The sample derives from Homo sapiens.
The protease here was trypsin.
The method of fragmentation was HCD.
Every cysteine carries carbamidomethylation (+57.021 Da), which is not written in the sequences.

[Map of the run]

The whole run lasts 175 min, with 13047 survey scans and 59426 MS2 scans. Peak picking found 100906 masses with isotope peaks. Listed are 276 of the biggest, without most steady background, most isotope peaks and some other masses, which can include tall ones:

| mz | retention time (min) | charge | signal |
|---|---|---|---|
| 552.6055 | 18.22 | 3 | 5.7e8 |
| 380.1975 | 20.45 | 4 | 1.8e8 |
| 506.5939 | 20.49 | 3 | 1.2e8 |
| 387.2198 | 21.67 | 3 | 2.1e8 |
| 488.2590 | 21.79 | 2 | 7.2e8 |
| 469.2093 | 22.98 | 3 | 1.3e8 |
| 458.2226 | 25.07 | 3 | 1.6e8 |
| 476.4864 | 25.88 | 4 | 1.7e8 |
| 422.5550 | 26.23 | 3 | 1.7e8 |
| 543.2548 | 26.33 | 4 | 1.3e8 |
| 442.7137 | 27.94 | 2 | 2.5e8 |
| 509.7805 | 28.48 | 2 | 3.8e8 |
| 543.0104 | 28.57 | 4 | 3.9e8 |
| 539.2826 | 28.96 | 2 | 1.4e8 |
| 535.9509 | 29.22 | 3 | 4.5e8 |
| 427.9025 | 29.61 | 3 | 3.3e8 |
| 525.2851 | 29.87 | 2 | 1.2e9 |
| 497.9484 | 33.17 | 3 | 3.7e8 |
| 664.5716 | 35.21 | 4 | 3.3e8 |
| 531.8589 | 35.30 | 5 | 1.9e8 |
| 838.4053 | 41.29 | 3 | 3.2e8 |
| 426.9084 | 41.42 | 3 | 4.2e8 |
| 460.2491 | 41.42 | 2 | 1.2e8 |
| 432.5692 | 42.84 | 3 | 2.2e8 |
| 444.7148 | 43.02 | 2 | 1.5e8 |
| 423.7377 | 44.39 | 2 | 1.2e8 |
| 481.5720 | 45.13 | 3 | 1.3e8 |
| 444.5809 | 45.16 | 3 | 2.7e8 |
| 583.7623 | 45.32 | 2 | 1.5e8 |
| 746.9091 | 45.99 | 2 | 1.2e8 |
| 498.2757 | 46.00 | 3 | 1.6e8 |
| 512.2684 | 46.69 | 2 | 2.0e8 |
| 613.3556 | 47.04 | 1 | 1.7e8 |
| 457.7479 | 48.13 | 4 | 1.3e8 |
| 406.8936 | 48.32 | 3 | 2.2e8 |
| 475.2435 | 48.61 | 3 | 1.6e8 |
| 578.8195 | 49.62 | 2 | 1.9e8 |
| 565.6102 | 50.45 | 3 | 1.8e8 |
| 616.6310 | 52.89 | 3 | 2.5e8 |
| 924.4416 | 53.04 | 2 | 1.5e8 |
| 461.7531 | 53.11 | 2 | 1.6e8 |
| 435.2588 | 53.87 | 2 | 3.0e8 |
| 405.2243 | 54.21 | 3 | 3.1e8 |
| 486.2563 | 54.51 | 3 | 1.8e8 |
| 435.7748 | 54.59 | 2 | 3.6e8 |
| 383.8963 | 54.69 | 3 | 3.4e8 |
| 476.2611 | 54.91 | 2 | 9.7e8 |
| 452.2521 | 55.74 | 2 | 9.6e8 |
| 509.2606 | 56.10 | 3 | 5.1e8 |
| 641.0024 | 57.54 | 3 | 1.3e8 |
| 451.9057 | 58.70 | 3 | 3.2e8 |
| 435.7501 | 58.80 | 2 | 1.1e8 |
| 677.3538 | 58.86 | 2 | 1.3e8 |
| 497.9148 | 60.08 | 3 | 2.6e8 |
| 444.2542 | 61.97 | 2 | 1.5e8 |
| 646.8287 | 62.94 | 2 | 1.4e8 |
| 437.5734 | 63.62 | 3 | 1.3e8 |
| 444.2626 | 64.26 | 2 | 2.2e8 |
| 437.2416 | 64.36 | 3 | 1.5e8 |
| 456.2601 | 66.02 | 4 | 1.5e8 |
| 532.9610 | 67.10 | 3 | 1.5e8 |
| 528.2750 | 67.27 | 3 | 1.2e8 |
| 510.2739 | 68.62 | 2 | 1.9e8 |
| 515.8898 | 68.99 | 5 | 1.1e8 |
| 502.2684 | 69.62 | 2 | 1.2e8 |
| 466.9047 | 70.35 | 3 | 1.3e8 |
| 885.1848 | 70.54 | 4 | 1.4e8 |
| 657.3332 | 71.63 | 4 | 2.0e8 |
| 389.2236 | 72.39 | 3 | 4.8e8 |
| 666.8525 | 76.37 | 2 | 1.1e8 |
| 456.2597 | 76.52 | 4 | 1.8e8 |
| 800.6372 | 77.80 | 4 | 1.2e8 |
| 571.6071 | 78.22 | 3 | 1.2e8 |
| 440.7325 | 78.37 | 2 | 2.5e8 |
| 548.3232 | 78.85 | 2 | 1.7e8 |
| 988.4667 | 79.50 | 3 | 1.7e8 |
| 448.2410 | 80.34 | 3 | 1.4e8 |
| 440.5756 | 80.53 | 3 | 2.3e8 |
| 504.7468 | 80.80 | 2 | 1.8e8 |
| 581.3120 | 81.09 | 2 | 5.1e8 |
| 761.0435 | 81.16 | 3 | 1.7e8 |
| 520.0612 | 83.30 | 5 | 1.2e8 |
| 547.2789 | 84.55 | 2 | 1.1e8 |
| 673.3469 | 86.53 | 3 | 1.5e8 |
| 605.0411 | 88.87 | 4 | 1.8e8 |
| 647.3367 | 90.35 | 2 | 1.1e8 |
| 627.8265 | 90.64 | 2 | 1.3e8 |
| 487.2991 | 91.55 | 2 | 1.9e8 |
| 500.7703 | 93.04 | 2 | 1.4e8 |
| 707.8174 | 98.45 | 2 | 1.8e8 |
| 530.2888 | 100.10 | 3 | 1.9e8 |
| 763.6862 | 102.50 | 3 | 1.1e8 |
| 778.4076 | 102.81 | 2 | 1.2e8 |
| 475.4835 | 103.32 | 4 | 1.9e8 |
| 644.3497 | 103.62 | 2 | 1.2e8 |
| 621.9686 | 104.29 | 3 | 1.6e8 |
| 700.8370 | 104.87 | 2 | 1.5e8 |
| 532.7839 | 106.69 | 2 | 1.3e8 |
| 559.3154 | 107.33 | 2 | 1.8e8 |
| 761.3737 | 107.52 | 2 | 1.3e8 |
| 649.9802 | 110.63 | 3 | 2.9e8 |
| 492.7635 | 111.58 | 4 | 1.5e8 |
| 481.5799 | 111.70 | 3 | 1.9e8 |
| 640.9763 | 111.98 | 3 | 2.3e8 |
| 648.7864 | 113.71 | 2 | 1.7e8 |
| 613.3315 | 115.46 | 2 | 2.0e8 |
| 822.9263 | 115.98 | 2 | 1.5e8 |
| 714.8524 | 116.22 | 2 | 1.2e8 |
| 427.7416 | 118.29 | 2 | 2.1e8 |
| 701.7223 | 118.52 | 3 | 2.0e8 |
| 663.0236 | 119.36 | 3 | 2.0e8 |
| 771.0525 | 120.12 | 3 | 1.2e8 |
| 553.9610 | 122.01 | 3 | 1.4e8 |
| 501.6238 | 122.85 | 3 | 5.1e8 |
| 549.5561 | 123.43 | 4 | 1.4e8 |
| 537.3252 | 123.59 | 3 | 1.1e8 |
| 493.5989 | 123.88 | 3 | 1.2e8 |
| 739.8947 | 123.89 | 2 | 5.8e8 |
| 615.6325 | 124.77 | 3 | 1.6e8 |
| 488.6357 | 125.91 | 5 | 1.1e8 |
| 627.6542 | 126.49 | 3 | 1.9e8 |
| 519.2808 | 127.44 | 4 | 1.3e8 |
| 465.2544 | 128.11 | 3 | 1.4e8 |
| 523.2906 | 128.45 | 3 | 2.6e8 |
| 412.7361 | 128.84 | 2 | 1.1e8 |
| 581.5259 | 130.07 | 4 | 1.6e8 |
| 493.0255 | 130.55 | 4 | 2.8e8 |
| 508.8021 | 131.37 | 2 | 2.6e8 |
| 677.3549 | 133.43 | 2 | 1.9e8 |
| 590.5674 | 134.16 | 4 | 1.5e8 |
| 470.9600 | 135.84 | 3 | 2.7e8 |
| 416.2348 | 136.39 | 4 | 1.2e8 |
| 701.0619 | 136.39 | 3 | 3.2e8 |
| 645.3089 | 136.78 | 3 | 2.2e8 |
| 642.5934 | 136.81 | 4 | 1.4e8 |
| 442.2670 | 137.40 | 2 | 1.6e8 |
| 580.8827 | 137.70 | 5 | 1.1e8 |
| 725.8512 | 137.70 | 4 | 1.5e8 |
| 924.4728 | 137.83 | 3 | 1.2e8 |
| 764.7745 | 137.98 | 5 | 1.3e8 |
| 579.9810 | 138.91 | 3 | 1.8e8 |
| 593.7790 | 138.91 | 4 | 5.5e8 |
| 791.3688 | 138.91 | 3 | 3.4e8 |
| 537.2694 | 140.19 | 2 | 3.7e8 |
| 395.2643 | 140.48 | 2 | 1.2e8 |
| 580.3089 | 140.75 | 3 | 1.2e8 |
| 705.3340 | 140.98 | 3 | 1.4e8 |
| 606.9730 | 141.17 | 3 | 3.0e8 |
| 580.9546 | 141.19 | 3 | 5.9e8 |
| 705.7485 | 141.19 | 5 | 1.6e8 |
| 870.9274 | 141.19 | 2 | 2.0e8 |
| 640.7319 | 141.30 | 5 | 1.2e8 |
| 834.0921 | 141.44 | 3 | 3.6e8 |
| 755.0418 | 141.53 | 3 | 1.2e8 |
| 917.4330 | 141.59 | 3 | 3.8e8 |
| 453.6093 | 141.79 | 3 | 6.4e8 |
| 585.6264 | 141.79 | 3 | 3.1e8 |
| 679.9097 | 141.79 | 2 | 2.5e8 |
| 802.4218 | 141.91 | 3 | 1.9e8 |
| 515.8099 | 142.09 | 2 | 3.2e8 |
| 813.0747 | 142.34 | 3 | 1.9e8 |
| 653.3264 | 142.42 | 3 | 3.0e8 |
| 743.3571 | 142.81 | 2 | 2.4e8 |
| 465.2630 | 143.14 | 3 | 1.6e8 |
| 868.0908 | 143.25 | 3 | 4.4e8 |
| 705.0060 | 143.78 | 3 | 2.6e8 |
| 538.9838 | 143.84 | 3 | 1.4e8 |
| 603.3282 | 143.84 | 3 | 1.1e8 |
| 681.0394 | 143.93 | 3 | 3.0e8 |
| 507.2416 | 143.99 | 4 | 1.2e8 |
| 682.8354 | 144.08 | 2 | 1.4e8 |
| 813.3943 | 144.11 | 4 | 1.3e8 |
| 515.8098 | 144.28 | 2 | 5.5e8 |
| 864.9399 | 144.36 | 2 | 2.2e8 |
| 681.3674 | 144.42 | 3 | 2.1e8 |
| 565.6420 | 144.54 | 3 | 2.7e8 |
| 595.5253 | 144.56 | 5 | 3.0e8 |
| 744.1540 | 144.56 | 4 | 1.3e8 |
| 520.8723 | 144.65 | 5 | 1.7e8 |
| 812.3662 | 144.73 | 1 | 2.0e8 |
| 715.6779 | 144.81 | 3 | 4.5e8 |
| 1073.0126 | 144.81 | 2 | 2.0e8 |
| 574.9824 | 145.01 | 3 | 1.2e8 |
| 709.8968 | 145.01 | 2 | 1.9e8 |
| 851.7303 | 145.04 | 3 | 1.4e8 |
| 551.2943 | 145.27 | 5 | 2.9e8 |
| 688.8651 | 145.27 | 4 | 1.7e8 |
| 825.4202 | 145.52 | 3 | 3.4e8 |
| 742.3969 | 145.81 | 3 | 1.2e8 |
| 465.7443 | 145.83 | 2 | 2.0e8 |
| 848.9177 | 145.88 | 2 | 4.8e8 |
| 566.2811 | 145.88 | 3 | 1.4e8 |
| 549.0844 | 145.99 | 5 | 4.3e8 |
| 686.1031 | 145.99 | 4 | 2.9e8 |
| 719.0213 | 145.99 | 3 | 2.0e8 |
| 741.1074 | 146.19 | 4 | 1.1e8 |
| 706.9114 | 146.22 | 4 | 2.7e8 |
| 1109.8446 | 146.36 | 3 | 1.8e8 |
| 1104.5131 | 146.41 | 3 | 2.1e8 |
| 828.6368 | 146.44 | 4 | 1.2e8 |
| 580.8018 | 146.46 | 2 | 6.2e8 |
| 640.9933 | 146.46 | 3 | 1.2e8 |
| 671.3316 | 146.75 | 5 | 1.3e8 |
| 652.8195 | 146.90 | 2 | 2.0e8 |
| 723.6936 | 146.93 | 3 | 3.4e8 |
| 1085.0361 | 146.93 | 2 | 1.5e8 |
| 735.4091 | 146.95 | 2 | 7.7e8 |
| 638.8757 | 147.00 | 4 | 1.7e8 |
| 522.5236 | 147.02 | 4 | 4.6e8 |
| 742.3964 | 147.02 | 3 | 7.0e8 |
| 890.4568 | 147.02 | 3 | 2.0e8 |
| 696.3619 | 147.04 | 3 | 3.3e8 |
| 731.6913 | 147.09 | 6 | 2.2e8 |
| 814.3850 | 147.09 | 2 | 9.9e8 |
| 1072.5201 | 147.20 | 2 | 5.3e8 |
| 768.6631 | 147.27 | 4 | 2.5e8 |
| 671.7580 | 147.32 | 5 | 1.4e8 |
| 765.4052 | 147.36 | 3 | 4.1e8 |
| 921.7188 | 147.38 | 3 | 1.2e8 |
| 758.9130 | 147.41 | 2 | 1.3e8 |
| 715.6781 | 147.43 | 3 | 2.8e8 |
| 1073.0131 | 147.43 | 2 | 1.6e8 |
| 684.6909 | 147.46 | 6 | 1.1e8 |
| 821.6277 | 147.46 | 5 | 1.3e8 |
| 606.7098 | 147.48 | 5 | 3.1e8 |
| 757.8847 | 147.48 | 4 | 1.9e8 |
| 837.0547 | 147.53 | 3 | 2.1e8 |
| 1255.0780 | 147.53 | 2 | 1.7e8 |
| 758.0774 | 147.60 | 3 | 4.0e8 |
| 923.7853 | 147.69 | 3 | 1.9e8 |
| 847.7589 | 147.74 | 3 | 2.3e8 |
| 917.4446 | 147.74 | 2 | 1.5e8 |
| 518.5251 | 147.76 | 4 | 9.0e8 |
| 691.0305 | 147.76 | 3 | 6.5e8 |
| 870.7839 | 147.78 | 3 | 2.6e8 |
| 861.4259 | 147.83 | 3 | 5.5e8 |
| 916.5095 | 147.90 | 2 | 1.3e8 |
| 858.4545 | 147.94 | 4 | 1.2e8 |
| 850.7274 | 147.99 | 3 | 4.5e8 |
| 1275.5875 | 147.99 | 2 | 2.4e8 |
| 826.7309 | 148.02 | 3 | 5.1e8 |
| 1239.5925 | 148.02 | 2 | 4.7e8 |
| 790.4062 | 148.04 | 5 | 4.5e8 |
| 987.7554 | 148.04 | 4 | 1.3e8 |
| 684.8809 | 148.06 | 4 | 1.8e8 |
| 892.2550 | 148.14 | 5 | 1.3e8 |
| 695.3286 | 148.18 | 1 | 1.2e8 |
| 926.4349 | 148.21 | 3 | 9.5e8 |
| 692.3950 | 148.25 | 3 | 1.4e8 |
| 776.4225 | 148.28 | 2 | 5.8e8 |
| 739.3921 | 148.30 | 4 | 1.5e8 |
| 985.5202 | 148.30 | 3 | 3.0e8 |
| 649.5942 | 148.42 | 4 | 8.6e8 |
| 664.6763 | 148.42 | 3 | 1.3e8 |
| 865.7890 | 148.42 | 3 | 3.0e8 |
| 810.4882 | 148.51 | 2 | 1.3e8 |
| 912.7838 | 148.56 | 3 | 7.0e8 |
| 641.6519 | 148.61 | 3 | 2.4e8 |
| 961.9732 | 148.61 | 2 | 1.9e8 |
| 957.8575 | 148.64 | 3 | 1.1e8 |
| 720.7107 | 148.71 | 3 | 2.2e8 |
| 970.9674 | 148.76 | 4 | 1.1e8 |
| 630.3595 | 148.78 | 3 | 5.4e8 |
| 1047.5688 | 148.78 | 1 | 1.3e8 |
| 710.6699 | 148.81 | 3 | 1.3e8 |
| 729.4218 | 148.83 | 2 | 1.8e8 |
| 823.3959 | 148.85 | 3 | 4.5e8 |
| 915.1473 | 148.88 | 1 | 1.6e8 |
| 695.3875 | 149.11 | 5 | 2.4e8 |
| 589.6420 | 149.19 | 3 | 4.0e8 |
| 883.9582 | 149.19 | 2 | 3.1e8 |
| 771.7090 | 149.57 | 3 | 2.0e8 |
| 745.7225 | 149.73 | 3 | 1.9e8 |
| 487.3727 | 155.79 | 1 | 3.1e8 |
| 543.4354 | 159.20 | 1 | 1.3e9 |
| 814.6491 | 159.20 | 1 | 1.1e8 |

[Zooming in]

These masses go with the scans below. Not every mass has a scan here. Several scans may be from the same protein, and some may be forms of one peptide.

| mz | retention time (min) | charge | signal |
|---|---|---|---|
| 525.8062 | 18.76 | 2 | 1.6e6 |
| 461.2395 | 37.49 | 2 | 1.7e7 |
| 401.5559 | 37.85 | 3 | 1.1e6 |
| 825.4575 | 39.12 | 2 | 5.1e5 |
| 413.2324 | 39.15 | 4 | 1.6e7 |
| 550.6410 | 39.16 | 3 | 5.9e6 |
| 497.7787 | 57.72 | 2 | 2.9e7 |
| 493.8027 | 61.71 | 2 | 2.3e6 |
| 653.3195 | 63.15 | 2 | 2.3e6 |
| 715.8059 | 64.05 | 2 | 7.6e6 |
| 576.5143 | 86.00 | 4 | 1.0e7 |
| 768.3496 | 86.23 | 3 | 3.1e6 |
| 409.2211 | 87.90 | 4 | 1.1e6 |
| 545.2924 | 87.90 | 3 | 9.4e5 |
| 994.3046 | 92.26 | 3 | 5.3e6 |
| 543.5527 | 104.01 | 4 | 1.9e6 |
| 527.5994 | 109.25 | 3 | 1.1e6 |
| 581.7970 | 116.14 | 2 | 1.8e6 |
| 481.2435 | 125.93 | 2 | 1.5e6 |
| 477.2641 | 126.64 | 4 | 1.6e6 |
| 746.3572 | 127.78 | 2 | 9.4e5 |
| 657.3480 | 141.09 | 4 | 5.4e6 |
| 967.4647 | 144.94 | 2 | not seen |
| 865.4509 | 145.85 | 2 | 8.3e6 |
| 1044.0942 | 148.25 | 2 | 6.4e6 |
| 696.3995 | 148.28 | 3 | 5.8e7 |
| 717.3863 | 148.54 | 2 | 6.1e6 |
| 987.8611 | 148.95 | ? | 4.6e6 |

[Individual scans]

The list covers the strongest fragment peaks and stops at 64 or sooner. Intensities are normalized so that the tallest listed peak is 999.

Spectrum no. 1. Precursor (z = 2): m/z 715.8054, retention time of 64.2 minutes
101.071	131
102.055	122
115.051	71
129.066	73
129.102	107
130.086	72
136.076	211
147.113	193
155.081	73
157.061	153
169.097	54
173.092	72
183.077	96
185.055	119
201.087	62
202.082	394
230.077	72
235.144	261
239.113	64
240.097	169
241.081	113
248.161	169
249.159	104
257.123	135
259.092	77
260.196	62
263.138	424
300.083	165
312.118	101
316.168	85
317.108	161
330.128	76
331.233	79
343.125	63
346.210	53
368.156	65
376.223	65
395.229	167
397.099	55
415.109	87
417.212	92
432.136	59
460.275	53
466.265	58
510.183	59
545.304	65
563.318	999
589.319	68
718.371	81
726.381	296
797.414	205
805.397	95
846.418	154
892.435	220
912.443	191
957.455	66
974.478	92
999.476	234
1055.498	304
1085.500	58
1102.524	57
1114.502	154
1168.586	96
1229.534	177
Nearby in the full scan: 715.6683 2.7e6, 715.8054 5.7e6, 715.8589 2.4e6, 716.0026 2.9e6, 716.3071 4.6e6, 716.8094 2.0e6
Explained peaks:
y1-H2O+ 129.10
y1-NH3+ 130.09
imm. Y 136.08
y1+ 147.11
internal PA 169.10
b2-NH3+ 185.06
b2+ 202.08
internal ND 230.08
y2+ 248.16
b3-NH3+ 300.08
internal PAF 316.17
b3+ 317.11
y3+ 395.23
b4-NH3+ 415.11
internal PAFT 417.21
b4+ 432.14
y4+ 466.27
y5-H2O+ 545.30
y5+ 563.32
y6+ 726.38
y7+ 797.41
y8+ 912.44
y9+ 999.48
y10+ 1114.50
y11+ 1229.53
Peptide: SNDDSDAYPAFTK
P(correct): 99%

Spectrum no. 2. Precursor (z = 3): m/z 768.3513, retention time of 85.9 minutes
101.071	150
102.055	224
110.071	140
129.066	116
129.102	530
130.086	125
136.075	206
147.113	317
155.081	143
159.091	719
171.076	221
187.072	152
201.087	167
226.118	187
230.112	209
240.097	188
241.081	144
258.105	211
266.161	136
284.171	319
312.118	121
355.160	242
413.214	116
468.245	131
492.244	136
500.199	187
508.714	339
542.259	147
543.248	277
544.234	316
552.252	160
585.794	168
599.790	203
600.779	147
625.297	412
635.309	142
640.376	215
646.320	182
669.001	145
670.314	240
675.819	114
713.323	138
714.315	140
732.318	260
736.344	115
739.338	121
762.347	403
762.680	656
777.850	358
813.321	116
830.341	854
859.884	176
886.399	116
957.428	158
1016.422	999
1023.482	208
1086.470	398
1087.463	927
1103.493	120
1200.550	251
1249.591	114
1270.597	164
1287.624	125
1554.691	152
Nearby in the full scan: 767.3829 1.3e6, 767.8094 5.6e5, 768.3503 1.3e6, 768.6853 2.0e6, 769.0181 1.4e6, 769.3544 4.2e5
Explained peaks:
a1+ 101.07
imm. E 102.06
imm. H 110.07
internal GA 129.07
y1-H2O+ 129.10
y1-NH3+ 130.09
imm. Y 136.08
y1+ 147.11
internal PG 155.08
imm. W 159.09
internal EA 201.09
internal PGA 226.12
a2+ 230.11
b2-H2O+ 240.10
b2-NH3+ 241.08
b2+ 258.11
y2-H2O+ 266.16
y2+ 284.17
b3-NH3+ 312.12
internal PGAE 355.16
y3+ 413.21
internal PGAEL 468.25
internal AEKY 492.24
y7-NH3++ 500.20
y7++ 508.71
y4+ 542.26
b10-H2O++ 543.25
y8++ 544.23
b10++ 552.25
b11-H2O++ 599.79
y9++ 600.78
b12-H2O++ 635.31
y5+ 670.31
b6-NH3+ 732.32
parent-H2O+++ 762.35
parent-NH3+++ 762.68
y13++ 777.85
y6-NH3+ 813.32
y6+ 830.34
b8-NH3+ 886.40
b9-NH3+ 957.43
y7+ 1016.42
y17++ 1023.48
b10-NH3+ 1086.47
y8+ 1087.46
b10+ 1103.49
y9+ 1200.55
b12-NH3+ 1270.60
b12+ 1287.62
y13+ 1554.69
Peptide: QEAEKYPGAELAWCQEEHK
P(correct): 99%

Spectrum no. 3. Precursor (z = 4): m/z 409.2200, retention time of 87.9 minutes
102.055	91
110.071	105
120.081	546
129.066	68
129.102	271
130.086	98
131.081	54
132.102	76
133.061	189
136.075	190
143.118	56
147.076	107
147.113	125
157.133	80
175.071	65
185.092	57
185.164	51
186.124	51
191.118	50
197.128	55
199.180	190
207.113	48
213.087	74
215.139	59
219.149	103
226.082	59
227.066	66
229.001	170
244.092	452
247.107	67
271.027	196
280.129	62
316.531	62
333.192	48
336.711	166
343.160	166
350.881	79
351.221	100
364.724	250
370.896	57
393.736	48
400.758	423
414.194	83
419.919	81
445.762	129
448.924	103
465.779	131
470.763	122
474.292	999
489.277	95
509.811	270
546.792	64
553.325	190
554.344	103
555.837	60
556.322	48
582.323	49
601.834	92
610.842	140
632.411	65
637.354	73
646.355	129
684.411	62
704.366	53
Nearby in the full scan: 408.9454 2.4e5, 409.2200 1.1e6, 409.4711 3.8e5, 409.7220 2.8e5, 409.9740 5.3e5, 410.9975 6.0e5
Explained peaks:
imm. E 102.06
imm. F 120.08
y1-H2O+ 129.10
y1-NH3+ 130.09
y1+ 147.11
b2-H2O+ 226.08
b2-NH3+ 227.07
b2+ 244.09
y7+++ 316.53
b3+ 343.16
y5++ 351.22
y6++ 400.76
b4+ 414.19
y7-NH3++ 465.78
y7++ 474.29
y8++ 509.81
y9++ 553.33
y10-H2O++ 601.83
y10++ 610.84
y11-H2O++ 637.35
y11++ 646.36
y5-NH3+ 684.41
Peptide: DQVAN[Deamidated]SAFVERLRK
P(correct): 99%

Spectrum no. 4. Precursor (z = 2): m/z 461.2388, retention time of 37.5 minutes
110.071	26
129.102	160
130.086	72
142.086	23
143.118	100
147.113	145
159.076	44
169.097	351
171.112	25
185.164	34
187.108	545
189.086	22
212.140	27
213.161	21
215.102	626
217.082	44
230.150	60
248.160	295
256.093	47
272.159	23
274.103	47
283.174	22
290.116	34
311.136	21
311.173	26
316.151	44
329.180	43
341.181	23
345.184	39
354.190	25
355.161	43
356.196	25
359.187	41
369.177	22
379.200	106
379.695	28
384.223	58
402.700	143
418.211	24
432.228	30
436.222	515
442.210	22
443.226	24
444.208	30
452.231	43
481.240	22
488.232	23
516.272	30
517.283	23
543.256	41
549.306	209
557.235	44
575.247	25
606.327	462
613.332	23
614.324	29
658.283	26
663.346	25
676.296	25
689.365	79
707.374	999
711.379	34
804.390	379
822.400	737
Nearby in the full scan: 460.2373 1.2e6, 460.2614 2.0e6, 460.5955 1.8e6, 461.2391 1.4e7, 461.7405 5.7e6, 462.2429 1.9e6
Explained peaks:
y1-H2O+ 129.10
y1-NH3+ 130.09
internal GI-CO 143.12
y1+ 147.11
internal TG 159.08
internal GI 171.11
a2+ 187.11
internal DT-CO 189.09
b2+ 215.10
internal DT 217.08
y2-H2O+ 230.15
y2+ 248.16
internal DTG-H2O 256.09
internal TGI 272.16
internal DTG 274.10
internal GMT 290.12
b3+ 316.15
internal TGIG 329.18
y7-H2O++ 345.18
y7++ 354.19
b4-H2O+ 355.16
y3+ 379.20
y8-H2O++ 402.70
y4-H2O+ 418.21
y4+ 436.22
parent-H2O++ 452.23
y5+ 549.31
y6+ 606.33
y7-H2O+ 689.37
y7+ 707.37
y8-H2O+ 804.39
y8+ 822.40
Peptide: VDTGIGMTK
P(correct): 99%

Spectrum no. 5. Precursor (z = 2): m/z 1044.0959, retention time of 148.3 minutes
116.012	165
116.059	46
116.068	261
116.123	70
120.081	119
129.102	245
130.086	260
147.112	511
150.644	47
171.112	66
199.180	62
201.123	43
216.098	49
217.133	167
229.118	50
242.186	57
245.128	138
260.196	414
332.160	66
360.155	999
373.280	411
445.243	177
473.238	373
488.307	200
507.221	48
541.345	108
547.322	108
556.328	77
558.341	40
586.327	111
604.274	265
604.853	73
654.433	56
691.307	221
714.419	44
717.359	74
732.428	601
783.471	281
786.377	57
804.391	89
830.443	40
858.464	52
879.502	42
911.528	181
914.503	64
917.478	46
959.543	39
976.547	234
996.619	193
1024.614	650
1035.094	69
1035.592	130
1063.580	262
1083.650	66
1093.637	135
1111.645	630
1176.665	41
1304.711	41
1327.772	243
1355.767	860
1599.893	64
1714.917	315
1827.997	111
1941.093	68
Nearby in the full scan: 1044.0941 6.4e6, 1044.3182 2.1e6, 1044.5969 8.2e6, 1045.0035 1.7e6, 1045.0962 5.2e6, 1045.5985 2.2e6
Explained peaks:
imm. F 120.08
y1-H2O+ 129.10
y1-NH3+ 130.09
y1+ 147.11
b2+ 171.11
internal IS 201.12
internal PF-CO 217.13
internal DL 229.12
y2-H2O+ 242.19
internal PF 245.13
y2+ 260.20
internal SPF 332.16
internal PFD 360.16
y3+ 373.28
internal ISPF 445.24
internal PFDL 473.24
y4+ 488.31
internal FPFD 507.22
b5+ 541.35
b10-H2O++ 547.32
b10++ 556.33
internal PFDLI 586.33
internal PFPFD 604.27
b11++ 604.85
b6+ 654.43
y6-H2O+ 714.42
internal PFPFDL 717.36
y6+ 732.43
b7+ 783.47
y7+ 879.50
b8+ 911.53
b16++ 914.50
y8+ 976.55
a9+ 996.62
b9+ 1024.61
parent-H2O++ 1035.09
parent-NH3++ 1035.59
y9+ 1063.58
a10+ 1083.65
b10-H2O+ 1093.64
b10+ 1111.65
y10+ 1176.67
a12+ 1327.77
b12+ 1355.77
b14+ 1599.89
b15+ 1714.92
b16+ 1828.00
b17+ 1941.09
Peptide: VAITRLEQISPFPFDLIK
P(correct): 99%

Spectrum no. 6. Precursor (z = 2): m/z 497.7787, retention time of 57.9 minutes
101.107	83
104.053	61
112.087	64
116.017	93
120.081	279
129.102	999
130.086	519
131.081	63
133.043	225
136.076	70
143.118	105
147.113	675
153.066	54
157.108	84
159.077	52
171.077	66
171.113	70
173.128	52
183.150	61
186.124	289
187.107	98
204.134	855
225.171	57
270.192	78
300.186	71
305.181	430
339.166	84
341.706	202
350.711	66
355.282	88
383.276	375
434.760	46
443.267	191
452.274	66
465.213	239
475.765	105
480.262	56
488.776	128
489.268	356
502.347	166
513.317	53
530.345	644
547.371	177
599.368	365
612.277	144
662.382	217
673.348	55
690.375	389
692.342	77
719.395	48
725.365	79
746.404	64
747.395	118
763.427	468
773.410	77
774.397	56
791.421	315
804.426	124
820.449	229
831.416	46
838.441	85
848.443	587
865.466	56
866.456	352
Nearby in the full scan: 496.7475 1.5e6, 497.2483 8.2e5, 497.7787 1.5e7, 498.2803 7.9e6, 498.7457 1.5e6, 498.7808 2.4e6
Explained peaks:
imm. K 101.11
imm. R-NH3 112.09
imm. F 120.08
y1-H2O+ 129.10
y1-NH3+ 130.09
internal TG-CO 131.08
imm. C(cam) 133.04
y1+ 147.11
internal TG 159.08
y2-H2O+ 186.12
y2-NH3+ 187.11
y2+ 204.13
b2+ 270.19
y3+ 305.18
a3+ 355.28
b3+ 383.28
y4+ 465.21
parent-H2O++ 488.78
parent-NH3++ 489.27
a4+ 502.35
b4-NH3+ 513.32
b4+ 530.35
y5+ 612.28
a5+ 662.38
b5-NH3+ 673.35
b5+ 690.38
y6+ 725.37
a6+ 763.43
b6-H2O+ 773.41
b6-NH3+ 774.40
b6+ 791.42
a7+ 820.45
b7-NH3+ 831.42
y7+ 838.44
b7+ 848.44
Peptide: RLLFCTGK
P(correct): 50%
Other candidates: RLIFCTGK (prob. 50%)
The sequence fits with Ile and with Leu.

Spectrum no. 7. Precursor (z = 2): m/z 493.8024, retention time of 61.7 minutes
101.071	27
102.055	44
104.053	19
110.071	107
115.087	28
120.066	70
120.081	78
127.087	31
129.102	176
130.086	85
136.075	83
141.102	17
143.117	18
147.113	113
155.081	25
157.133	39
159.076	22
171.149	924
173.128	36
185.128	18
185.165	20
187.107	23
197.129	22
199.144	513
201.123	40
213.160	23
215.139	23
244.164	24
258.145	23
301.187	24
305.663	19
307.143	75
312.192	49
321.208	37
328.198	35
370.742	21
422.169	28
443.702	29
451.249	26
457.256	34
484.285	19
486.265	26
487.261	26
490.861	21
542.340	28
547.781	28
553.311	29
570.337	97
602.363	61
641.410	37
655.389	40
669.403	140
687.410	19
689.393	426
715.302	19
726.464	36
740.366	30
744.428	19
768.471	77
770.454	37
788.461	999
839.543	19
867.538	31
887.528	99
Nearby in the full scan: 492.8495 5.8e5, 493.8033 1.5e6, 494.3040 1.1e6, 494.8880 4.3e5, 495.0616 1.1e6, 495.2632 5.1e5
Explained peaks:
y1-H2O+ 102.06
y1+ 120.07
a2+ 171.15
internal LV-CO 185.17
internal VS 187.11
b2+ 199.14
y2-H2O+ 201.12
internal LV 213.16
b6++ 328.20
y5+ 602.36
b6+ 655.39
y6+ 689.39
b7+ 768.47
y7-H2O+ 770.45
y7+ 788.46
a8+ 839.54
b8+ 867.54
y8+ 887.53
Peptide: VVVSNRLVT
P(correct): 99%

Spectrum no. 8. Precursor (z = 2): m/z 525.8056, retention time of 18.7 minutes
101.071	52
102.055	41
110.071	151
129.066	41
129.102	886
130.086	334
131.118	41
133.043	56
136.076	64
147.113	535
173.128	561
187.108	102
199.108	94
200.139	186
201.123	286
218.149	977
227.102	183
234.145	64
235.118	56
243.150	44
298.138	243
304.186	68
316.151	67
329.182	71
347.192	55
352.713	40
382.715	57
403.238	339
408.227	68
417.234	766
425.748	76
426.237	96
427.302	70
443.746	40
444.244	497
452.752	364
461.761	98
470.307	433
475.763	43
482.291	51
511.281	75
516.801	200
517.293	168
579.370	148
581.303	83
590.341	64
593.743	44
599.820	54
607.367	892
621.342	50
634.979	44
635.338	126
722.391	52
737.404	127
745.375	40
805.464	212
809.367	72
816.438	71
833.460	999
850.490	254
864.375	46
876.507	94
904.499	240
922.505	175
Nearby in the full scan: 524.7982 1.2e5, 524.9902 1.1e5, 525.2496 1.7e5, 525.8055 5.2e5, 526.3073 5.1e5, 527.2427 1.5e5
Explained peaks:
imm. E 102.06
imm. H 110.07
y1-H2O+ 129.10
y1-NH3+ 130.09
y1+ 147.11
a2+ 173.13
internal PE-CO 199.11
y2-H2O+ 200.14
b2+ 201.12
y2+ 218.15
internal PE 227.10
internal HP 235.12
internal PEA 298.14
b5++ 304.19
y3-H2O+ 329.18
y3+ 347.19
b6++ 352.71
b7-H2O++ 408.23
b7++ 417.23
y7++ 425.75
y4-H2O+ 426.24
b8-H2O++ 443.75
y4+ 444.24
b8++ 452.75
b4+ 470.31
y8++ 482.29
parent-H2O++ 516.80
parent-NH3++ 517.29
a5+ 579.37
y5+ 581.30
b5-NH3+ 590.34
b5+ 607.37
y6+ 737.40
a7+ 805.46
b7-NH3+ 816.44
b7+ 833.46
y7+ 850.49
a8+ 876.51
b8+ 904.50
Peptide: SLLRHPEAK
P(correct): 99%

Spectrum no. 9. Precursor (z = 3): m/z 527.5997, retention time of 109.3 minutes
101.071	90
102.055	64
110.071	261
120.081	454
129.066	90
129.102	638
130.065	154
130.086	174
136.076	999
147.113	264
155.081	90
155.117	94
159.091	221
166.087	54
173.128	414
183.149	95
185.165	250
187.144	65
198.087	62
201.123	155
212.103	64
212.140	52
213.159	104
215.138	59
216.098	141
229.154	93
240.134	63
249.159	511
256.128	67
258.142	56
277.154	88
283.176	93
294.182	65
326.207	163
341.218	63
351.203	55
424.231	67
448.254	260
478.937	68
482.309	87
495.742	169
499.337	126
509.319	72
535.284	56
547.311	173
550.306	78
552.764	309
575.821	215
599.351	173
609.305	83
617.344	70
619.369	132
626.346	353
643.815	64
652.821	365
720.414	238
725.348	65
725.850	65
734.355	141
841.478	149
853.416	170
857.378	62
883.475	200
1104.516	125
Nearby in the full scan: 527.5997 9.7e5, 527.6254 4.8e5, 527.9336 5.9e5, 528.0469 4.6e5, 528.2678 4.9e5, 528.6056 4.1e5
Explained peaks:
imm. H 110.07
imm. F 120.08
y1-H2O+ 129.10
y1-NH3+ 130.09
imm. Y 136.08
y1+ 147.11
internal PG 155.08
internal SI-CO 173.13
internal SI 201.12
internal SIG-H2O 240.13
a2+ 249.16
internal SIG 258.14
b2+ 277.15
y2+ 294.18
y3+ 351.20
y4+ 448.25
y9++ 495.74
y5+ 535.28
y11++ 552.76
y12++ 609.31
y13-H2O++ 643.82
y13++ 652.82
y14-H2O++ 725.35
y14-H2O++ isotope 725.85
y14++ 734.36
y8+ 853.42
y11+ 1104.52
Peptide: LYSIGGHGNFSPGFK
P(correct): 99%

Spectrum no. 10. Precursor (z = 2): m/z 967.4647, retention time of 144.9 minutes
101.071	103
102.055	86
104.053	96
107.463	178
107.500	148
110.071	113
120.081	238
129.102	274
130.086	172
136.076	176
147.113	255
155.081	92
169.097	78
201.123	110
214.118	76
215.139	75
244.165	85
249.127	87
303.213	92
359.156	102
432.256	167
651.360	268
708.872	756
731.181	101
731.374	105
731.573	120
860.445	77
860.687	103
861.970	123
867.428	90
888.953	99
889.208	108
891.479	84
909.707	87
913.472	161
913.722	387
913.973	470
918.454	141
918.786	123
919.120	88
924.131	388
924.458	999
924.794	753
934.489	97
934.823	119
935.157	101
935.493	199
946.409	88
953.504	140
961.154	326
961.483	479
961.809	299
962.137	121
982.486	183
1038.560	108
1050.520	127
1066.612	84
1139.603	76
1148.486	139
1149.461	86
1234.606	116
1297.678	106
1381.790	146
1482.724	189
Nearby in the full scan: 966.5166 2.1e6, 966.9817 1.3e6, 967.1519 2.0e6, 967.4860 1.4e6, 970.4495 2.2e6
Explained peaks:
imm. E 102.06
imm. M 104.05
imm. Y 136.08
b2+ 201.12
y2+ 249.13
b8+ 1038.56
b9+ 1139.60
b11+ 1297.68
Peptide: LSELLRYYTSASGDEMV
P(correct): 65%
Other candidates: another sequence or form (prob. 35%)

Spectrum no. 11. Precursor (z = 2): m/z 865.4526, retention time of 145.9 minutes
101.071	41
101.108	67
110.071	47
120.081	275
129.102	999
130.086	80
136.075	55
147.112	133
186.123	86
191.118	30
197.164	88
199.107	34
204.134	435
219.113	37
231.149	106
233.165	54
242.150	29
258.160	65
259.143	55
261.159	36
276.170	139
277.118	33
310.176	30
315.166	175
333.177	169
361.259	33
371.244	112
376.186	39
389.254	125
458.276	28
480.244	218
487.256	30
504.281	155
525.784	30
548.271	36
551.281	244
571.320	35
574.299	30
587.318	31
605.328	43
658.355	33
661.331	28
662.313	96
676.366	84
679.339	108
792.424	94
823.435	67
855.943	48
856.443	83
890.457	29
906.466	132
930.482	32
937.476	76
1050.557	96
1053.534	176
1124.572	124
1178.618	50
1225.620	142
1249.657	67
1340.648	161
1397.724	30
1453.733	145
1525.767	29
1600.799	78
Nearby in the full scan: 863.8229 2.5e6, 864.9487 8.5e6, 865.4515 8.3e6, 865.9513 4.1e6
Explained peaks:
imm. Q 101.07
a1+ 101.11
imm. F 120.08
y1-H2O+ 129.10
y1-NH3+ 130.09
y1+ 147.11
y2-H2O+ 186.12
internal AF-CO 191.12
y2+ 204.13
internal AF 219.11
internal FL-CO 233.17
internal LQ 242.15
b2-H2O+ 258.16
b2-NH3+ 259.14
internal FL 261.16
b2+ 276.17
internal FE 277.12
y3-H2O+ 315.17
y3+ 333.18
a3+ 361.26
b3-H2O+ 371.24
internal FLD 376.19
b3+ 389.25
y4+ 480.24
b4-NH3+ 487.26
b4+ 504.28
b9++ 525.78
y5+ 551.28
b5-H2O+ 587.32
b5+ 605.33
b6-H2O+ 658.36
y6-H2O+ 661.33
y6-NH3+ 662.31
b6+ 676.37
y6+ 679.34
y7+ 792.42
b7+ 823.44
parent-H2O++ 855.94
parent-NH3++ 856.44
y8+ 906.47
b8+ 937.48
b9+ 1050.56
y9+ 1053.53
y10+ 1124.57
b10+ 1178.62
y11+ 1225.62
b11+ 1249.66
y12+ 1340.65
y13+ 1453.73
b13+ 1525.77
y14+ 1600.80
Peptide: KFLDTAFNLQAFEGK at M+1
P(correct): 99%

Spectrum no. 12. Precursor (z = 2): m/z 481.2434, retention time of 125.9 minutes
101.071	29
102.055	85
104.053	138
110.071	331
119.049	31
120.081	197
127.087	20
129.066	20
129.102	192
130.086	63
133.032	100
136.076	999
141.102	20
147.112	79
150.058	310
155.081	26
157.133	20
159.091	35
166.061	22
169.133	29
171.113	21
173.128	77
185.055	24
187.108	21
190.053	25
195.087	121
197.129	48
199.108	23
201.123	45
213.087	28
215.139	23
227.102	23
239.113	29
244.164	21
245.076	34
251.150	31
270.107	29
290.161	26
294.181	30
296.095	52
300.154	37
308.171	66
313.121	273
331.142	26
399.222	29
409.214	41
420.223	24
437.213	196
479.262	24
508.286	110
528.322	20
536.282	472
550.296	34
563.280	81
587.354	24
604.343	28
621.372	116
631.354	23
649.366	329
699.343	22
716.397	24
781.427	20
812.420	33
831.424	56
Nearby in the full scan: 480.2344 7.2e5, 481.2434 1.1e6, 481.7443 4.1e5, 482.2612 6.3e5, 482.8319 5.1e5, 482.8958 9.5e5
Explained peaks:
imm. E 102.06
imm. M 104.05
imm. H 110.07
imm. Y 136.08
y1+ 150.06
internal GL 171.11
b2+ 195.09
b3-H2O+ 290.16
internal GLE 300.15
b3+ 308.17
y2+ 313.12
internal GLEV 399.22
b4+ 437.21
a5+ 508.29
b5+ 536.28
a6+ 621.37
b6-H2O+ 631.35
b6+ 649.37
Peptide: HGLEVIYM
P(correct): 99%

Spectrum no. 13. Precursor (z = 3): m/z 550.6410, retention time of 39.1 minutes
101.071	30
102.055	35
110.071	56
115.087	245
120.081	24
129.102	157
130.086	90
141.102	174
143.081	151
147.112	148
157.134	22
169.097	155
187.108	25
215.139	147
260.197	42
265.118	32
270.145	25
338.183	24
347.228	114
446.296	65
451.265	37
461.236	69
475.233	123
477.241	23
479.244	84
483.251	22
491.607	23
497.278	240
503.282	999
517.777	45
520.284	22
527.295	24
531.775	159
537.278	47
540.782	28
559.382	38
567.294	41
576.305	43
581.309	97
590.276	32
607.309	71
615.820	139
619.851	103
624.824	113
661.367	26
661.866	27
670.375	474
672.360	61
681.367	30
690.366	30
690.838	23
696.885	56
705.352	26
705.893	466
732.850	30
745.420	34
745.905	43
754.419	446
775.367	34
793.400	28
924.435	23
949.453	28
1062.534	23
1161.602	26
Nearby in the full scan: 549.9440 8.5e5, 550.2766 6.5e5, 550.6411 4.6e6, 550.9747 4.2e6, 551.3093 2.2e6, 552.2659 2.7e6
Explained peaks:
imm. H 110.07
a2+ 115.09
y1-H2O+ 129.10
y1-NH3+ 130.09
internal AP-CO 141.10
b2+ 143.08
y1+ 147.11
internal AP 169.10
internal VS 187.11
y4-NH3++ 215.14
y2+ 260.20
internal PAT 270.15
y3+ 347.23
y4+ 446.30
internal THLV 451.27
y14+++ 503.28
y5+ 559.38
y11++ 619.85
y12-H2O++ 661.37
y12-NH3++ 661.87
y12++ 670.38
y13-H2O++ 696.89
y13++ 705.89
y14-H2O++ 745.42
y14-NH3++ 745.91
y14++ 754.42
Peptide: AAPATGNRNTHLVSLK
P(correct): 99%

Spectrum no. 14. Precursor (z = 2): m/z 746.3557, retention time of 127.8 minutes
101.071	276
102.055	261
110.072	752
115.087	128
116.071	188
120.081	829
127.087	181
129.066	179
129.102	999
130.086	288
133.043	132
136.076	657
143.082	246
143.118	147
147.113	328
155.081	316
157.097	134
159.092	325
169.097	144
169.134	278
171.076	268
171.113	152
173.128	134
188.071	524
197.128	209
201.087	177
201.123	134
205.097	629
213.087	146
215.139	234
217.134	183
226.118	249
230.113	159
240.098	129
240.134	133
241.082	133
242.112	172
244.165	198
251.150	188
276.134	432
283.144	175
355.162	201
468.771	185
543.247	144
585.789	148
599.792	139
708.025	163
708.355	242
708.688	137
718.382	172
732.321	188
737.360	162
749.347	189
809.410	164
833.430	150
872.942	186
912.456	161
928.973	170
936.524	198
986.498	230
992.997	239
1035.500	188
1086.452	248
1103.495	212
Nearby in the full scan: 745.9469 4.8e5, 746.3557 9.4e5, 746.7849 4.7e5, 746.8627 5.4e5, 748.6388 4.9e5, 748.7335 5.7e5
Explained peaks:
a1+ 101.07
imm. E 102.06
imm. Y 136.08
imm. W 159.09
y1+ 205.10
internal PGA 226.12
a2+ 230.11
b2-H2O+ 240.10
b2-NH3+ 241.08
y2+ 276.13
internal PGAE 355.16
b10-H2O++ 543.25
b11-H2O++ 599.79
b6-NH3+ 732.32
parent-H2O++ 737.36
b6+ 749.35
b10-NH3+ 1086.45
b10+ 1103.50
Peptide: QEAEKYPGAELAW
P(correct): 75%
Other candidates: another sequence or form (prob. 25%)

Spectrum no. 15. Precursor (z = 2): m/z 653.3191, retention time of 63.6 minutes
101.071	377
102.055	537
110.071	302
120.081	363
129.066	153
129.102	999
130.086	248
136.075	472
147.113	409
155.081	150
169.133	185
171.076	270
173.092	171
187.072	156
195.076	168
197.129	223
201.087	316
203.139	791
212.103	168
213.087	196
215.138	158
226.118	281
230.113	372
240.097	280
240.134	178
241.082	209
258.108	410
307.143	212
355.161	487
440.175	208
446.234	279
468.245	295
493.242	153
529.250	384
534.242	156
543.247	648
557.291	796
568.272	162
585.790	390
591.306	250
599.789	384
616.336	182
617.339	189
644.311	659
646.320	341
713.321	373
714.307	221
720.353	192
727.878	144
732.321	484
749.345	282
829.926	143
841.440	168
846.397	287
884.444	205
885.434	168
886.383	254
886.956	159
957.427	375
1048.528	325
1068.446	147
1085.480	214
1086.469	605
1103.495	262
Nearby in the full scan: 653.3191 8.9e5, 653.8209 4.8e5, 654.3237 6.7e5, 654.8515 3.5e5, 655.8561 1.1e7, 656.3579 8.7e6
Relative to scan 2, this peptide measures about 997.41 Da lighter. The peaks in common include scan 2's b2+ and b10+. Shifted by that mass: that scan's y9+ to 203.14 (y2+ here), y13+ to 557.29 (y6+ here).
Explained peaks:
a1+ 101.07
imm. E 102.06
internal GA 129.07
imm. Y 136.08
internal PG 155.08
internal EA-CO 173.09
internal EA 201.09
y2+ 203.14
internal PGA 226.12
a2+ 230.11
b2-H2O+ 240.10
b2-NH3+ 241.08
b2+ 258.11
internal PGAE 355.16
b4-H2O+ 440.18
internal PGAEL 468.25
b10-H2O++ 543.25
y6+ 557.29
b5-H2O+ 568.27
b11-H2O++ 599.79
parent-H2O++ 644.31
y7+ 720.35
b6-NH3+ 732.32
b6+ 749.35
b7+ 846.40
b8-NH3+ 886.38
b9-NH3+ 957.43
y10+ 1048.53
b10-H2O+ 1085.48
b10-NH3+ 1086.47
b10+ 1103.50
Peptide: QEAEKYPGAELA
P(correct): 85%
Other candidates: another sequence or form (prob. 15%)

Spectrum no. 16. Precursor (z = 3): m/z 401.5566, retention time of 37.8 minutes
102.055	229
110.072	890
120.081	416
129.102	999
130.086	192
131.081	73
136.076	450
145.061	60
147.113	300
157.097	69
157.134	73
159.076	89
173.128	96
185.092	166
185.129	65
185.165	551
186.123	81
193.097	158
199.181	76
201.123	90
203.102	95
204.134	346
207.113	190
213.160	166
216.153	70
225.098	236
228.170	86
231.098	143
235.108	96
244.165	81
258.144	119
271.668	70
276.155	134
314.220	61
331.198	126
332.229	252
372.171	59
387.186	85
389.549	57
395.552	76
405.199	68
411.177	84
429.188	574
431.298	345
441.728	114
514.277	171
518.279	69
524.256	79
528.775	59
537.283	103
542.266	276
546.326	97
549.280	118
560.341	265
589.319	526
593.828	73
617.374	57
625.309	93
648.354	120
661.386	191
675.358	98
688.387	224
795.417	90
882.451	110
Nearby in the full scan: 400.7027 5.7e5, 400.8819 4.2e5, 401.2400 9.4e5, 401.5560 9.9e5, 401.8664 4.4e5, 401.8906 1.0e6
Explained peaks:
imm. E 102.06
imm. H 110.07
imm. F 120.08
y1-H2O+ 129.10
y1-NH3+ 130.09
y1+ 147.11
y2-H2O+ 186.12
internal TE-CO 203.10
y2+ 204.13
internal SF-CO 207.11
y4++ 216.15
b2+ 225.10
internal VK 228.17
internal TE 231.10
internal SF 235.11
y5-H2O++ 271.67
y3-H2O+ 314.22
y6++ 331.20
y3+ 332.23
b3+ 372.17
parent-H2O+++ 395.55
b4-H2O+ 411.18
b4+ 429.19
y4+ 431.30
b5-H2O+ 524.26
b10++ 528.78
y5+ 560.34
b6-H2O+ 625.31
y6+ 661.39
Peptide: HSFGLTEVKGK
P(correct): 99%
Probable second peptide in the scan: TGYSFVNCKK (3+, m/z 401.87): b2+ 159.08, y4+ 549.28, y5+ 648.35, y6+ 795.42, y7+ 882.45

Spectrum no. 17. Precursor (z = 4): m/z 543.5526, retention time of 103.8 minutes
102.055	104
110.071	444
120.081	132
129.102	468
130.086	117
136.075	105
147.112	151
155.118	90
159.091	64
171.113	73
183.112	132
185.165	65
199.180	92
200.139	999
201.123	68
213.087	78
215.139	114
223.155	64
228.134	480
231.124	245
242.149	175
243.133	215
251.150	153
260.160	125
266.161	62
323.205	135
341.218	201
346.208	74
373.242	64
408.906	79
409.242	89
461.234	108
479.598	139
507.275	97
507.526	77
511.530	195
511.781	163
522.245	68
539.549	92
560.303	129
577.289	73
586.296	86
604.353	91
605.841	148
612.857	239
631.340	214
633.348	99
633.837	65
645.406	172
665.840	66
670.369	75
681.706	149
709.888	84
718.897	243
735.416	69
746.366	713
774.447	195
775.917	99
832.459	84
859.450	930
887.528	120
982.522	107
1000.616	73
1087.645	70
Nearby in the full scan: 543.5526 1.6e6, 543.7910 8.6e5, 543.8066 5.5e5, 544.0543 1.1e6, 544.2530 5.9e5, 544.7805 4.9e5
Explained peaks:
imm. E 102.06
imm. H 110.07
y1-H2O+ 129.10
y1-NH3+ 130.09
y1+ 147.11
b2+ 266.16
y5++ 323.21
y10+++ 408.91
y10+++ isotope 409.24
y12+++ 479.60
y17++++ 511.53
y17++++ isotope 511.78
b10-H2O++ 577.29
b10++ 586.30
y10++ 612.86
b11-H2O++ 633.84
y5+ 645.41
y11++ 670.37
y17+++ 681.71
y12-H2O++ 709.89
y12++ 718.90
b6+ 735.42
y6+ 774.45
y13++ 775.92
b7+ 832.46
y7+ 887.53
y8+ 1000.62
y9+ 1087.65
Peptide: KHLEINPDHSIIETLRQK
P(correct): 99%
Probable second peptide in the scan: NLLDAVDQAK (2+, m/z 543.79): b2+ 228.13, b3+ 341.22, y3+ 346.21, y4+ 461.23, y5+ 560.30, y6+ 631.34, y7+ 746.37, y8+ 859.45

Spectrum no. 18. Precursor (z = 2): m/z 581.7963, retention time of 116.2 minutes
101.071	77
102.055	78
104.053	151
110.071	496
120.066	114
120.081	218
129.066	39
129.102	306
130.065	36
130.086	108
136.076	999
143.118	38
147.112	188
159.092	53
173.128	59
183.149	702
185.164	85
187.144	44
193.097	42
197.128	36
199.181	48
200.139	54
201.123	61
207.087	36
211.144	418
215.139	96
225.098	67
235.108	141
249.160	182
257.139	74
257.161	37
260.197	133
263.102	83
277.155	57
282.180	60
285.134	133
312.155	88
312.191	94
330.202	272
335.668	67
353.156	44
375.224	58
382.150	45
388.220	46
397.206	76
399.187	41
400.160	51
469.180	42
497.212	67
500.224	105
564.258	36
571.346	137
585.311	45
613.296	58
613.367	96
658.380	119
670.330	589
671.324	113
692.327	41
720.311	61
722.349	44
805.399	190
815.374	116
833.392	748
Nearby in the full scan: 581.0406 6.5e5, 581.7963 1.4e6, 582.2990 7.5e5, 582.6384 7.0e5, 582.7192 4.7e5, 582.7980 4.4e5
Explained peaks:
imm. Q 101.07
y1-H2O+ 102.06
imm. H 110.07
y1+ 120.07
imm. F 120.08
imm. Y 136.08
internal PI-CO 183.15
b2-H2O+ 207.09
internal PI 211.14
y2-H2O+ 215.14
b2+ 225.10
y3-H2O+ 312.19
y3+ 330.20
b6++ 335.67
b3+ 353.16
b4+ 500.22
b6+ 670.33
a7+ 805.40
b7-H2O+ 815.37
b7+ 833.39
Peptide: HSQFIGYPIT
P(correct): 80%
Other candidates: HSQFLGYPIT (prob. 20%)
The sequence fits with Ile and with Leu.

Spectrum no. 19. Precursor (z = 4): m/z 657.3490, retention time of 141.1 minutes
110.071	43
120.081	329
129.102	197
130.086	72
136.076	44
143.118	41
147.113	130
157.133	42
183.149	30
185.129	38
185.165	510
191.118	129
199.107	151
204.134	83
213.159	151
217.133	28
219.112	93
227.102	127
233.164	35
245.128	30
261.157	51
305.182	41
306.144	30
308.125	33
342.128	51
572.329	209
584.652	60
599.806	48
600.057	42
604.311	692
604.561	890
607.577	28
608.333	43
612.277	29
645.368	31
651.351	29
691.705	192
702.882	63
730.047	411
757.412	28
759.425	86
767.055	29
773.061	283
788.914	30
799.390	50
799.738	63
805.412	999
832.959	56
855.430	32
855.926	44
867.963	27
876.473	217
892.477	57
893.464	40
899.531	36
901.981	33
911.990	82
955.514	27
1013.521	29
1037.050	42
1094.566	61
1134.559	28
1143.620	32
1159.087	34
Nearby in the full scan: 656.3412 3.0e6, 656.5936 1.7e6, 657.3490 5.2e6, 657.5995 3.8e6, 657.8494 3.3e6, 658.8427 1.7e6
Explained peaks:
imm. F 120.08
y1-H2O+ 129.10
y1-NH3+ 130.09
y1+ 147.11
a2+ 185.17
internal PE-CO 199.11
y2+ 204.13
b2+ 213.16
internal PE 227.10
internal IF-CO 233.16
internal IF 261.16
y3+ 305.18
internal PED 342.13
y22++++ 604.31
y22++++ isotope 604.56
y5+ 612.28
y19+++ 691.71
y20+++ 730.05
y21+++ 773.06
y22+++ 805.41
y15++ 901.98
y19++ 1037.05
y20++ 1094.57
y21++ 1159.09
Peptide: VIPEDGAAARAPEQVQRLIFCTGK
P(correct): 90%

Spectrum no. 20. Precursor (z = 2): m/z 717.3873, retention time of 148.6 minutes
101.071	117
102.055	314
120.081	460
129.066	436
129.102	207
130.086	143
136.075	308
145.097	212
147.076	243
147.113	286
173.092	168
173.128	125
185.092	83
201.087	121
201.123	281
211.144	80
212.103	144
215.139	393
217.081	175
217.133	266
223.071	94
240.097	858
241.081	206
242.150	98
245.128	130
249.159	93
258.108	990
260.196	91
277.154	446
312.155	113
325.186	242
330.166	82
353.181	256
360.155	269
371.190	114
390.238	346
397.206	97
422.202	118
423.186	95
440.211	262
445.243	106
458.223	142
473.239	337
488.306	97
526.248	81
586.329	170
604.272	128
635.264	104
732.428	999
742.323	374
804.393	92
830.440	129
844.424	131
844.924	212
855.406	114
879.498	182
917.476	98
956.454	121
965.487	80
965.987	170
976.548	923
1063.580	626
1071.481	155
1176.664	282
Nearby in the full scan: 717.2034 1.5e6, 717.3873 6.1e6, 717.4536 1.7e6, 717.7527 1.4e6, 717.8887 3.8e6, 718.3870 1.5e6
Compared with scan 5, the neutral mass is about 653.42 Da lighter. Recurring here: scan 5's y1+, y2+, y4+, y6+, y7+, y8+, y9+ and y10+. Moved by the same mass: that scan's b8+ to 258.11 (b2+ here), b9+ to 371.19 (b3+ here), b10+ to 458.22 (b4+ here).
Explained peaks:
imm. Q 101.07
a1+ 102.06
imm. F 120.08
y1-H2O+ 129.10
y1-NH3+ 130.09
y1+ 147.11
internal IS-CO 173.13
internal SP 185.09
internal IS 201.12
internal PF-CO 217.13
b2-H2O+ 240.10
b2-NH3+ 241.08
internal QI 242.15
internal PF 245.13
b2+ 258.11
y2+ 260.20
b3-H2O+ 353.18
internal PFD 360.16
b3+ 371.19
b4-H2O+ 440.21
internal ISPF 445.24
b4+ 458.22
internal PFDL 473.24
y4+ 488.31
internal PFPFD 604.27
y6+ 732.43
y7+ 879.50
y8+ 976.55
y9+ 1063.58
y10+ 1176.66
Peptide: EQISPFPFDLIK
P(correct): 99%

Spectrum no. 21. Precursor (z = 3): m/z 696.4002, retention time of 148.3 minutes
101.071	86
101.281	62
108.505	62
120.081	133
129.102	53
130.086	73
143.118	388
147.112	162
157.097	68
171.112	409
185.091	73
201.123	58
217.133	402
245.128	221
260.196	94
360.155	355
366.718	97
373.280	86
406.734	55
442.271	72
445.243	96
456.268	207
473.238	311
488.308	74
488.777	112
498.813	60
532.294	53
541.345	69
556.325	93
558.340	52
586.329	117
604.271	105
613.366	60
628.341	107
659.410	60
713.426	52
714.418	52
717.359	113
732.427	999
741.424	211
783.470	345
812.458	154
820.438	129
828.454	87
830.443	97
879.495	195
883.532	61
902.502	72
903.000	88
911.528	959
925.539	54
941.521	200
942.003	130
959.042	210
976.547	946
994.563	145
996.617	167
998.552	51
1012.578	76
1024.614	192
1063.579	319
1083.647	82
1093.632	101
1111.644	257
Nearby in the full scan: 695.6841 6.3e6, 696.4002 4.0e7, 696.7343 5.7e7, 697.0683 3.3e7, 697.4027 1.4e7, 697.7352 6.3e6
The same neutral mass as scan 5, in a different charge state and at about the same time. The peaks in common include scan 5's y1+, y2+, y3+, y4+, y6+, y7+, y8+ and y9+.
Explained peaks:
imm. Q 101.07
imm. F 120.08
y1-H2O+ 129.10
y1-NH3+ 130.09
a2+ 143.12
y1+ 147.11
internal SP-CO 157.10
b2+ 171.11
internal SP 185.09
internal IS 201.12
internal PF-CO 217.13
internal PF 245.13
y2+ 260.20
internal PFD 360.16
y6++ 366.72
y3+ 373.28
internal ISPF 445.24
b8++ 456.27
internal PFDL 473.24
y4+ 488.31
y8++ 488.78
y9++ 532.29
b5+ 541.35
b10++ 556.33
internal PFPFD 604.27
y6-H2O+ 714.42
internal PFPFDL 717.36
y6+ 732.43
b7+ 783.47
y7+ 879.50
a8+ 883.53
y15++ 902.50
y15++ isotope 903.00
b8+ 911.53
y16++ 959.04
y8+ 976.55
y17++ 994.56
a9+ 996.62
b9+ 1024.61
y9+ 1063.58
a10+ 1083.65
b10-H2O+ 1093.63
b10+ 1111.64
Peptide: VAITRLEQISPFPFDLIK
P(correct): 99%

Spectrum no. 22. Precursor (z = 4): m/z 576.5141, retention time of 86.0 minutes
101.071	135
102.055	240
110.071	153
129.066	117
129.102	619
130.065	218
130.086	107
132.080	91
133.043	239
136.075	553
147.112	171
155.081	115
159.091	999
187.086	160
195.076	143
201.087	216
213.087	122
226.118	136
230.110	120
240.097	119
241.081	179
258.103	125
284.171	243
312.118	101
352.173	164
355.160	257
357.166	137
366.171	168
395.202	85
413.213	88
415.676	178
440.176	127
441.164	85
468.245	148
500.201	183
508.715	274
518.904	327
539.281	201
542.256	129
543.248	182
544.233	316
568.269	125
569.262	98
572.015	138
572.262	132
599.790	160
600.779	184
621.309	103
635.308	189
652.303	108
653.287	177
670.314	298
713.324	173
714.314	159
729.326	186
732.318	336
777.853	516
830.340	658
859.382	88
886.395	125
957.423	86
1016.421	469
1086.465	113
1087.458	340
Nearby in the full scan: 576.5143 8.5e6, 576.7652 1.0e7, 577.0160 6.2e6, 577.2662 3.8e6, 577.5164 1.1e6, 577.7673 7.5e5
The same neutral mass as scan 2, at another charge and at about the same time. Shared peaks include that scan's y5+, y6+, y7+, y7++, y8+, y8++, y9++ and y13++.
Explained peaks:
a1+ 101.07
imm. E 102.06
imm. H 110.07
internal GA 129.07
y1-H2O+ 129.10
y1-NH3+ 130.09
imm. C(cam) 133.04
imm. Y 136.08
y1+ 147.11
internal PG 155.08
imm. W 159.09
internal EA 201.09
internal PGA 226.12
a2+ 230.11
b2-H2O+ 240.10
b2-NH3+ 241.08
y2+ 284.17
b3-NH3+ 312.12
internal PGAE 355.16
b6-H2O++ 366.17
y3-H2O+ 395.20
y3+ 413.21
y6++ 415.68
b4-H2O+ 440.18
b4-NH3+ 441.16
internal PGAEL 468.25
y7-NH3++ 500.20
y7++ 508.72
y13+++ 518.90
internal PGAELA 539.28
y4+ 542.26
b10-H2O++ 543.25
y8++ 544.23
b5-H2O+ 568.27
parent-H2O++++ 572.02
parent-NH3++++ 572.26
b11-H2O++ 599.79
y9++ 600.78
b12-H2O++ 635.31
y5-H2O+ 652.30
y5-NH3+ 653.29
y5+ 670.31
y12++ 729.33
b6-NH3+ 732.32
y13++ 777.85
y6+ 830.34
y14++ 859.38
b8-NH3+ 886.40
b9-NH3+ 957.42
y7+ 1016.42
b10-NH3+ 1086.47
y8+ 1087.46
Peptide: QEAEKYPGAELAWCQEEHK
P(correct): 99%

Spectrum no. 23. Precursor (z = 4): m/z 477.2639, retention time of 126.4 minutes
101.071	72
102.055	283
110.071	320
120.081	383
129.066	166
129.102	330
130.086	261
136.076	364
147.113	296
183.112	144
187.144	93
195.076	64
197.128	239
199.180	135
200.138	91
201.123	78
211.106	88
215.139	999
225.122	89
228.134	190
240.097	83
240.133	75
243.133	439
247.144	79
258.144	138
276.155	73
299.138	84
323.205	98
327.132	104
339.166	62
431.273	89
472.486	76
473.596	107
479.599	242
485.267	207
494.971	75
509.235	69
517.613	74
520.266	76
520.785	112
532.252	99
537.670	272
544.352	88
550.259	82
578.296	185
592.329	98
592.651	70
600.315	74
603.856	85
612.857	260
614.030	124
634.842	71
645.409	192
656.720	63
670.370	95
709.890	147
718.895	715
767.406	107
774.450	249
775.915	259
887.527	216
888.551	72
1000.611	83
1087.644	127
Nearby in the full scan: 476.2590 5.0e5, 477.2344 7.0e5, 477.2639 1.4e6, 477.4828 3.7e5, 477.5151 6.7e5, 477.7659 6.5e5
Relative to scan 17, this peptide measures about 265.15 Da lighter. Shared peaks include that scan's y7+, y8+, y9+, y10++, y11++, y12++, y12+++ and y13++.
Explained peaks:
imm. Q 101.07
imm. E 102.06
imm. H 110.07
y1-H2O+ 129.10
y1-NH3+ 130.09
y1+ 147.11
internal SI-H2O 183.11
internal IN-CO 200.14
internal SI 201.12
a2+ 215.14
b2-H2O+ 225.12
internal IN 228.13
b2+ 243.13
y2-NH3+ 258.14
y5++ 323.21
y3+ 431.27
y12+++ 479.60
y13+++ 517.61
y4+ 544.35
internal PDHSI 550.26
y10-H2O++ 603.86
y10++ 612.86
y5+ 645.41
y11++ 670.37
y12-H2O++ 709.89
y12++ 718.90
y13-NH3++ 767.41
y6+ 774.45
y13++ 775.92
y7+ 887.53
y8+ 1000.61
y9+ 1087.64
Peptide: LEINPDHSIIETLRQK
P(correct): 99%

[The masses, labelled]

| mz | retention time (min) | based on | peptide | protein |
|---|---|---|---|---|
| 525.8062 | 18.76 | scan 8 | SLLRHPEAK | OGDHL |
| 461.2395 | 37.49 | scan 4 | VDTGIGMTK | HSP90AA1 (or a close relative) |
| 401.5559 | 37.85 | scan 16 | HSFGLTEVKGK | KLHL11 |
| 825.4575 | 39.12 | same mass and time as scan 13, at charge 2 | AAPATGNRNTHLVSLK | OGDHL |
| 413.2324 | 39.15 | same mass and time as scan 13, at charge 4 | AAPATGNRNTHLVSLK | OGDHL |
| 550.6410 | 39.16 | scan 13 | AAPATGNRNTHLVSLK | OGDHL |
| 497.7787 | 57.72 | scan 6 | RLLFCTGK (I or L uncertain) | OGDHL (or a close relative) |
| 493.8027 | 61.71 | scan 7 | VVVSNRLVT | HSP90AA1 |
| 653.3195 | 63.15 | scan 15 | QEAEKYPGAELA | OGDHL |
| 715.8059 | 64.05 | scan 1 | SNDDSDAYPAFTK | OGDHL |
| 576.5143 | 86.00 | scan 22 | QEAEKYPGAELAWCQEEHK | OGDHL |
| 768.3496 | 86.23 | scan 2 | QEAEKYPGAELAWCQEEHK | OGDHL |
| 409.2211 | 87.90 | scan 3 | DQVAN[Deamidated]SAFVERLRK | HSP90AA1 |
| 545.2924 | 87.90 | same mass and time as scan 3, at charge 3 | DQVAN[Deamidated]SAFVERLRK | HSP90AA1 |
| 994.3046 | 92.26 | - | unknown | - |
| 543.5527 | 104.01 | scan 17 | KHLEINPDHSIIETLRQK | HSP90AA1 |
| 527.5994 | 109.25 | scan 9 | LYSIGGHGNFSPGFK | KLHL11 |
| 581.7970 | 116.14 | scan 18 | HSQFIGYPIT (I or L uncertain) | HSP90AA1 (or a close relative) |
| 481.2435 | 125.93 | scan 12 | HGLEVIYM | HSP90AA1 (or a close relative) |
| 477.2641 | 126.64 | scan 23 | LEINPDHSIIETLRQK | HSP90AA1 |
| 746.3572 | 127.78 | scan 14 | QEAEKYPGAELAW (uncertain) | OGDHL, if the peptide is right |
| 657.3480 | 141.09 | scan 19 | VIPEDGAAARAPEQVQRLIFCTGK | OGDHL |
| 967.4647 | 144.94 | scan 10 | LSELLRYYTSASGDEMV (uncertain) | HSP90AA1, if the peptide is right |
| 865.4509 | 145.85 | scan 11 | KFLDTAFNLQAFEGK at M+1 | OGDHL |
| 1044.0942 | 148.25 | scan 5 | VAITRLEQISPFPFDLIK | OGDHL |
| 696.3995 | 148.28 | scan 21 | VAITRLEQISPFPFDLIK | OGDHL |
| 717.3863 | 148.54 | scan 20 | EQISPFPFDLIK | OGDHL |
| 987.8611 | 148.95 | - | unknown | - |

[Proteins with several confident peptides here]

- Scans 1, 2, 5, 6, 8, 11, 13, 15, 19, 20, 21 and 22: 10 peptides of 2-oxoglutarate dehydrogenase-like, mitochondrial (OGDHL, Q9ULD0). These scans cover residues 789-801, 847-855, 870-893, 911-947 and 978-1008 of its 1010 residues. 1 of the peptides could also come from a close relative. Scan 14 may belong here too.
- Scans 3, 4, 7, 12, 17, 18 and 23: 7 peptides of Heat shock protein HSP 90-alpha (HSP90AA1, P07900). These scans cover residues 92-100, 210-219, 500-521, 586-594 and 632-649 of its 732 residues. 3 of the peptides could also come from a close relative. Scan 10 may belong here too.
- Scans 9 and 16: 2 peptides of Kelch-like protein 11 (KLHL11, Q9NVR0). These scans cover residues 444-469 of its 708 residues.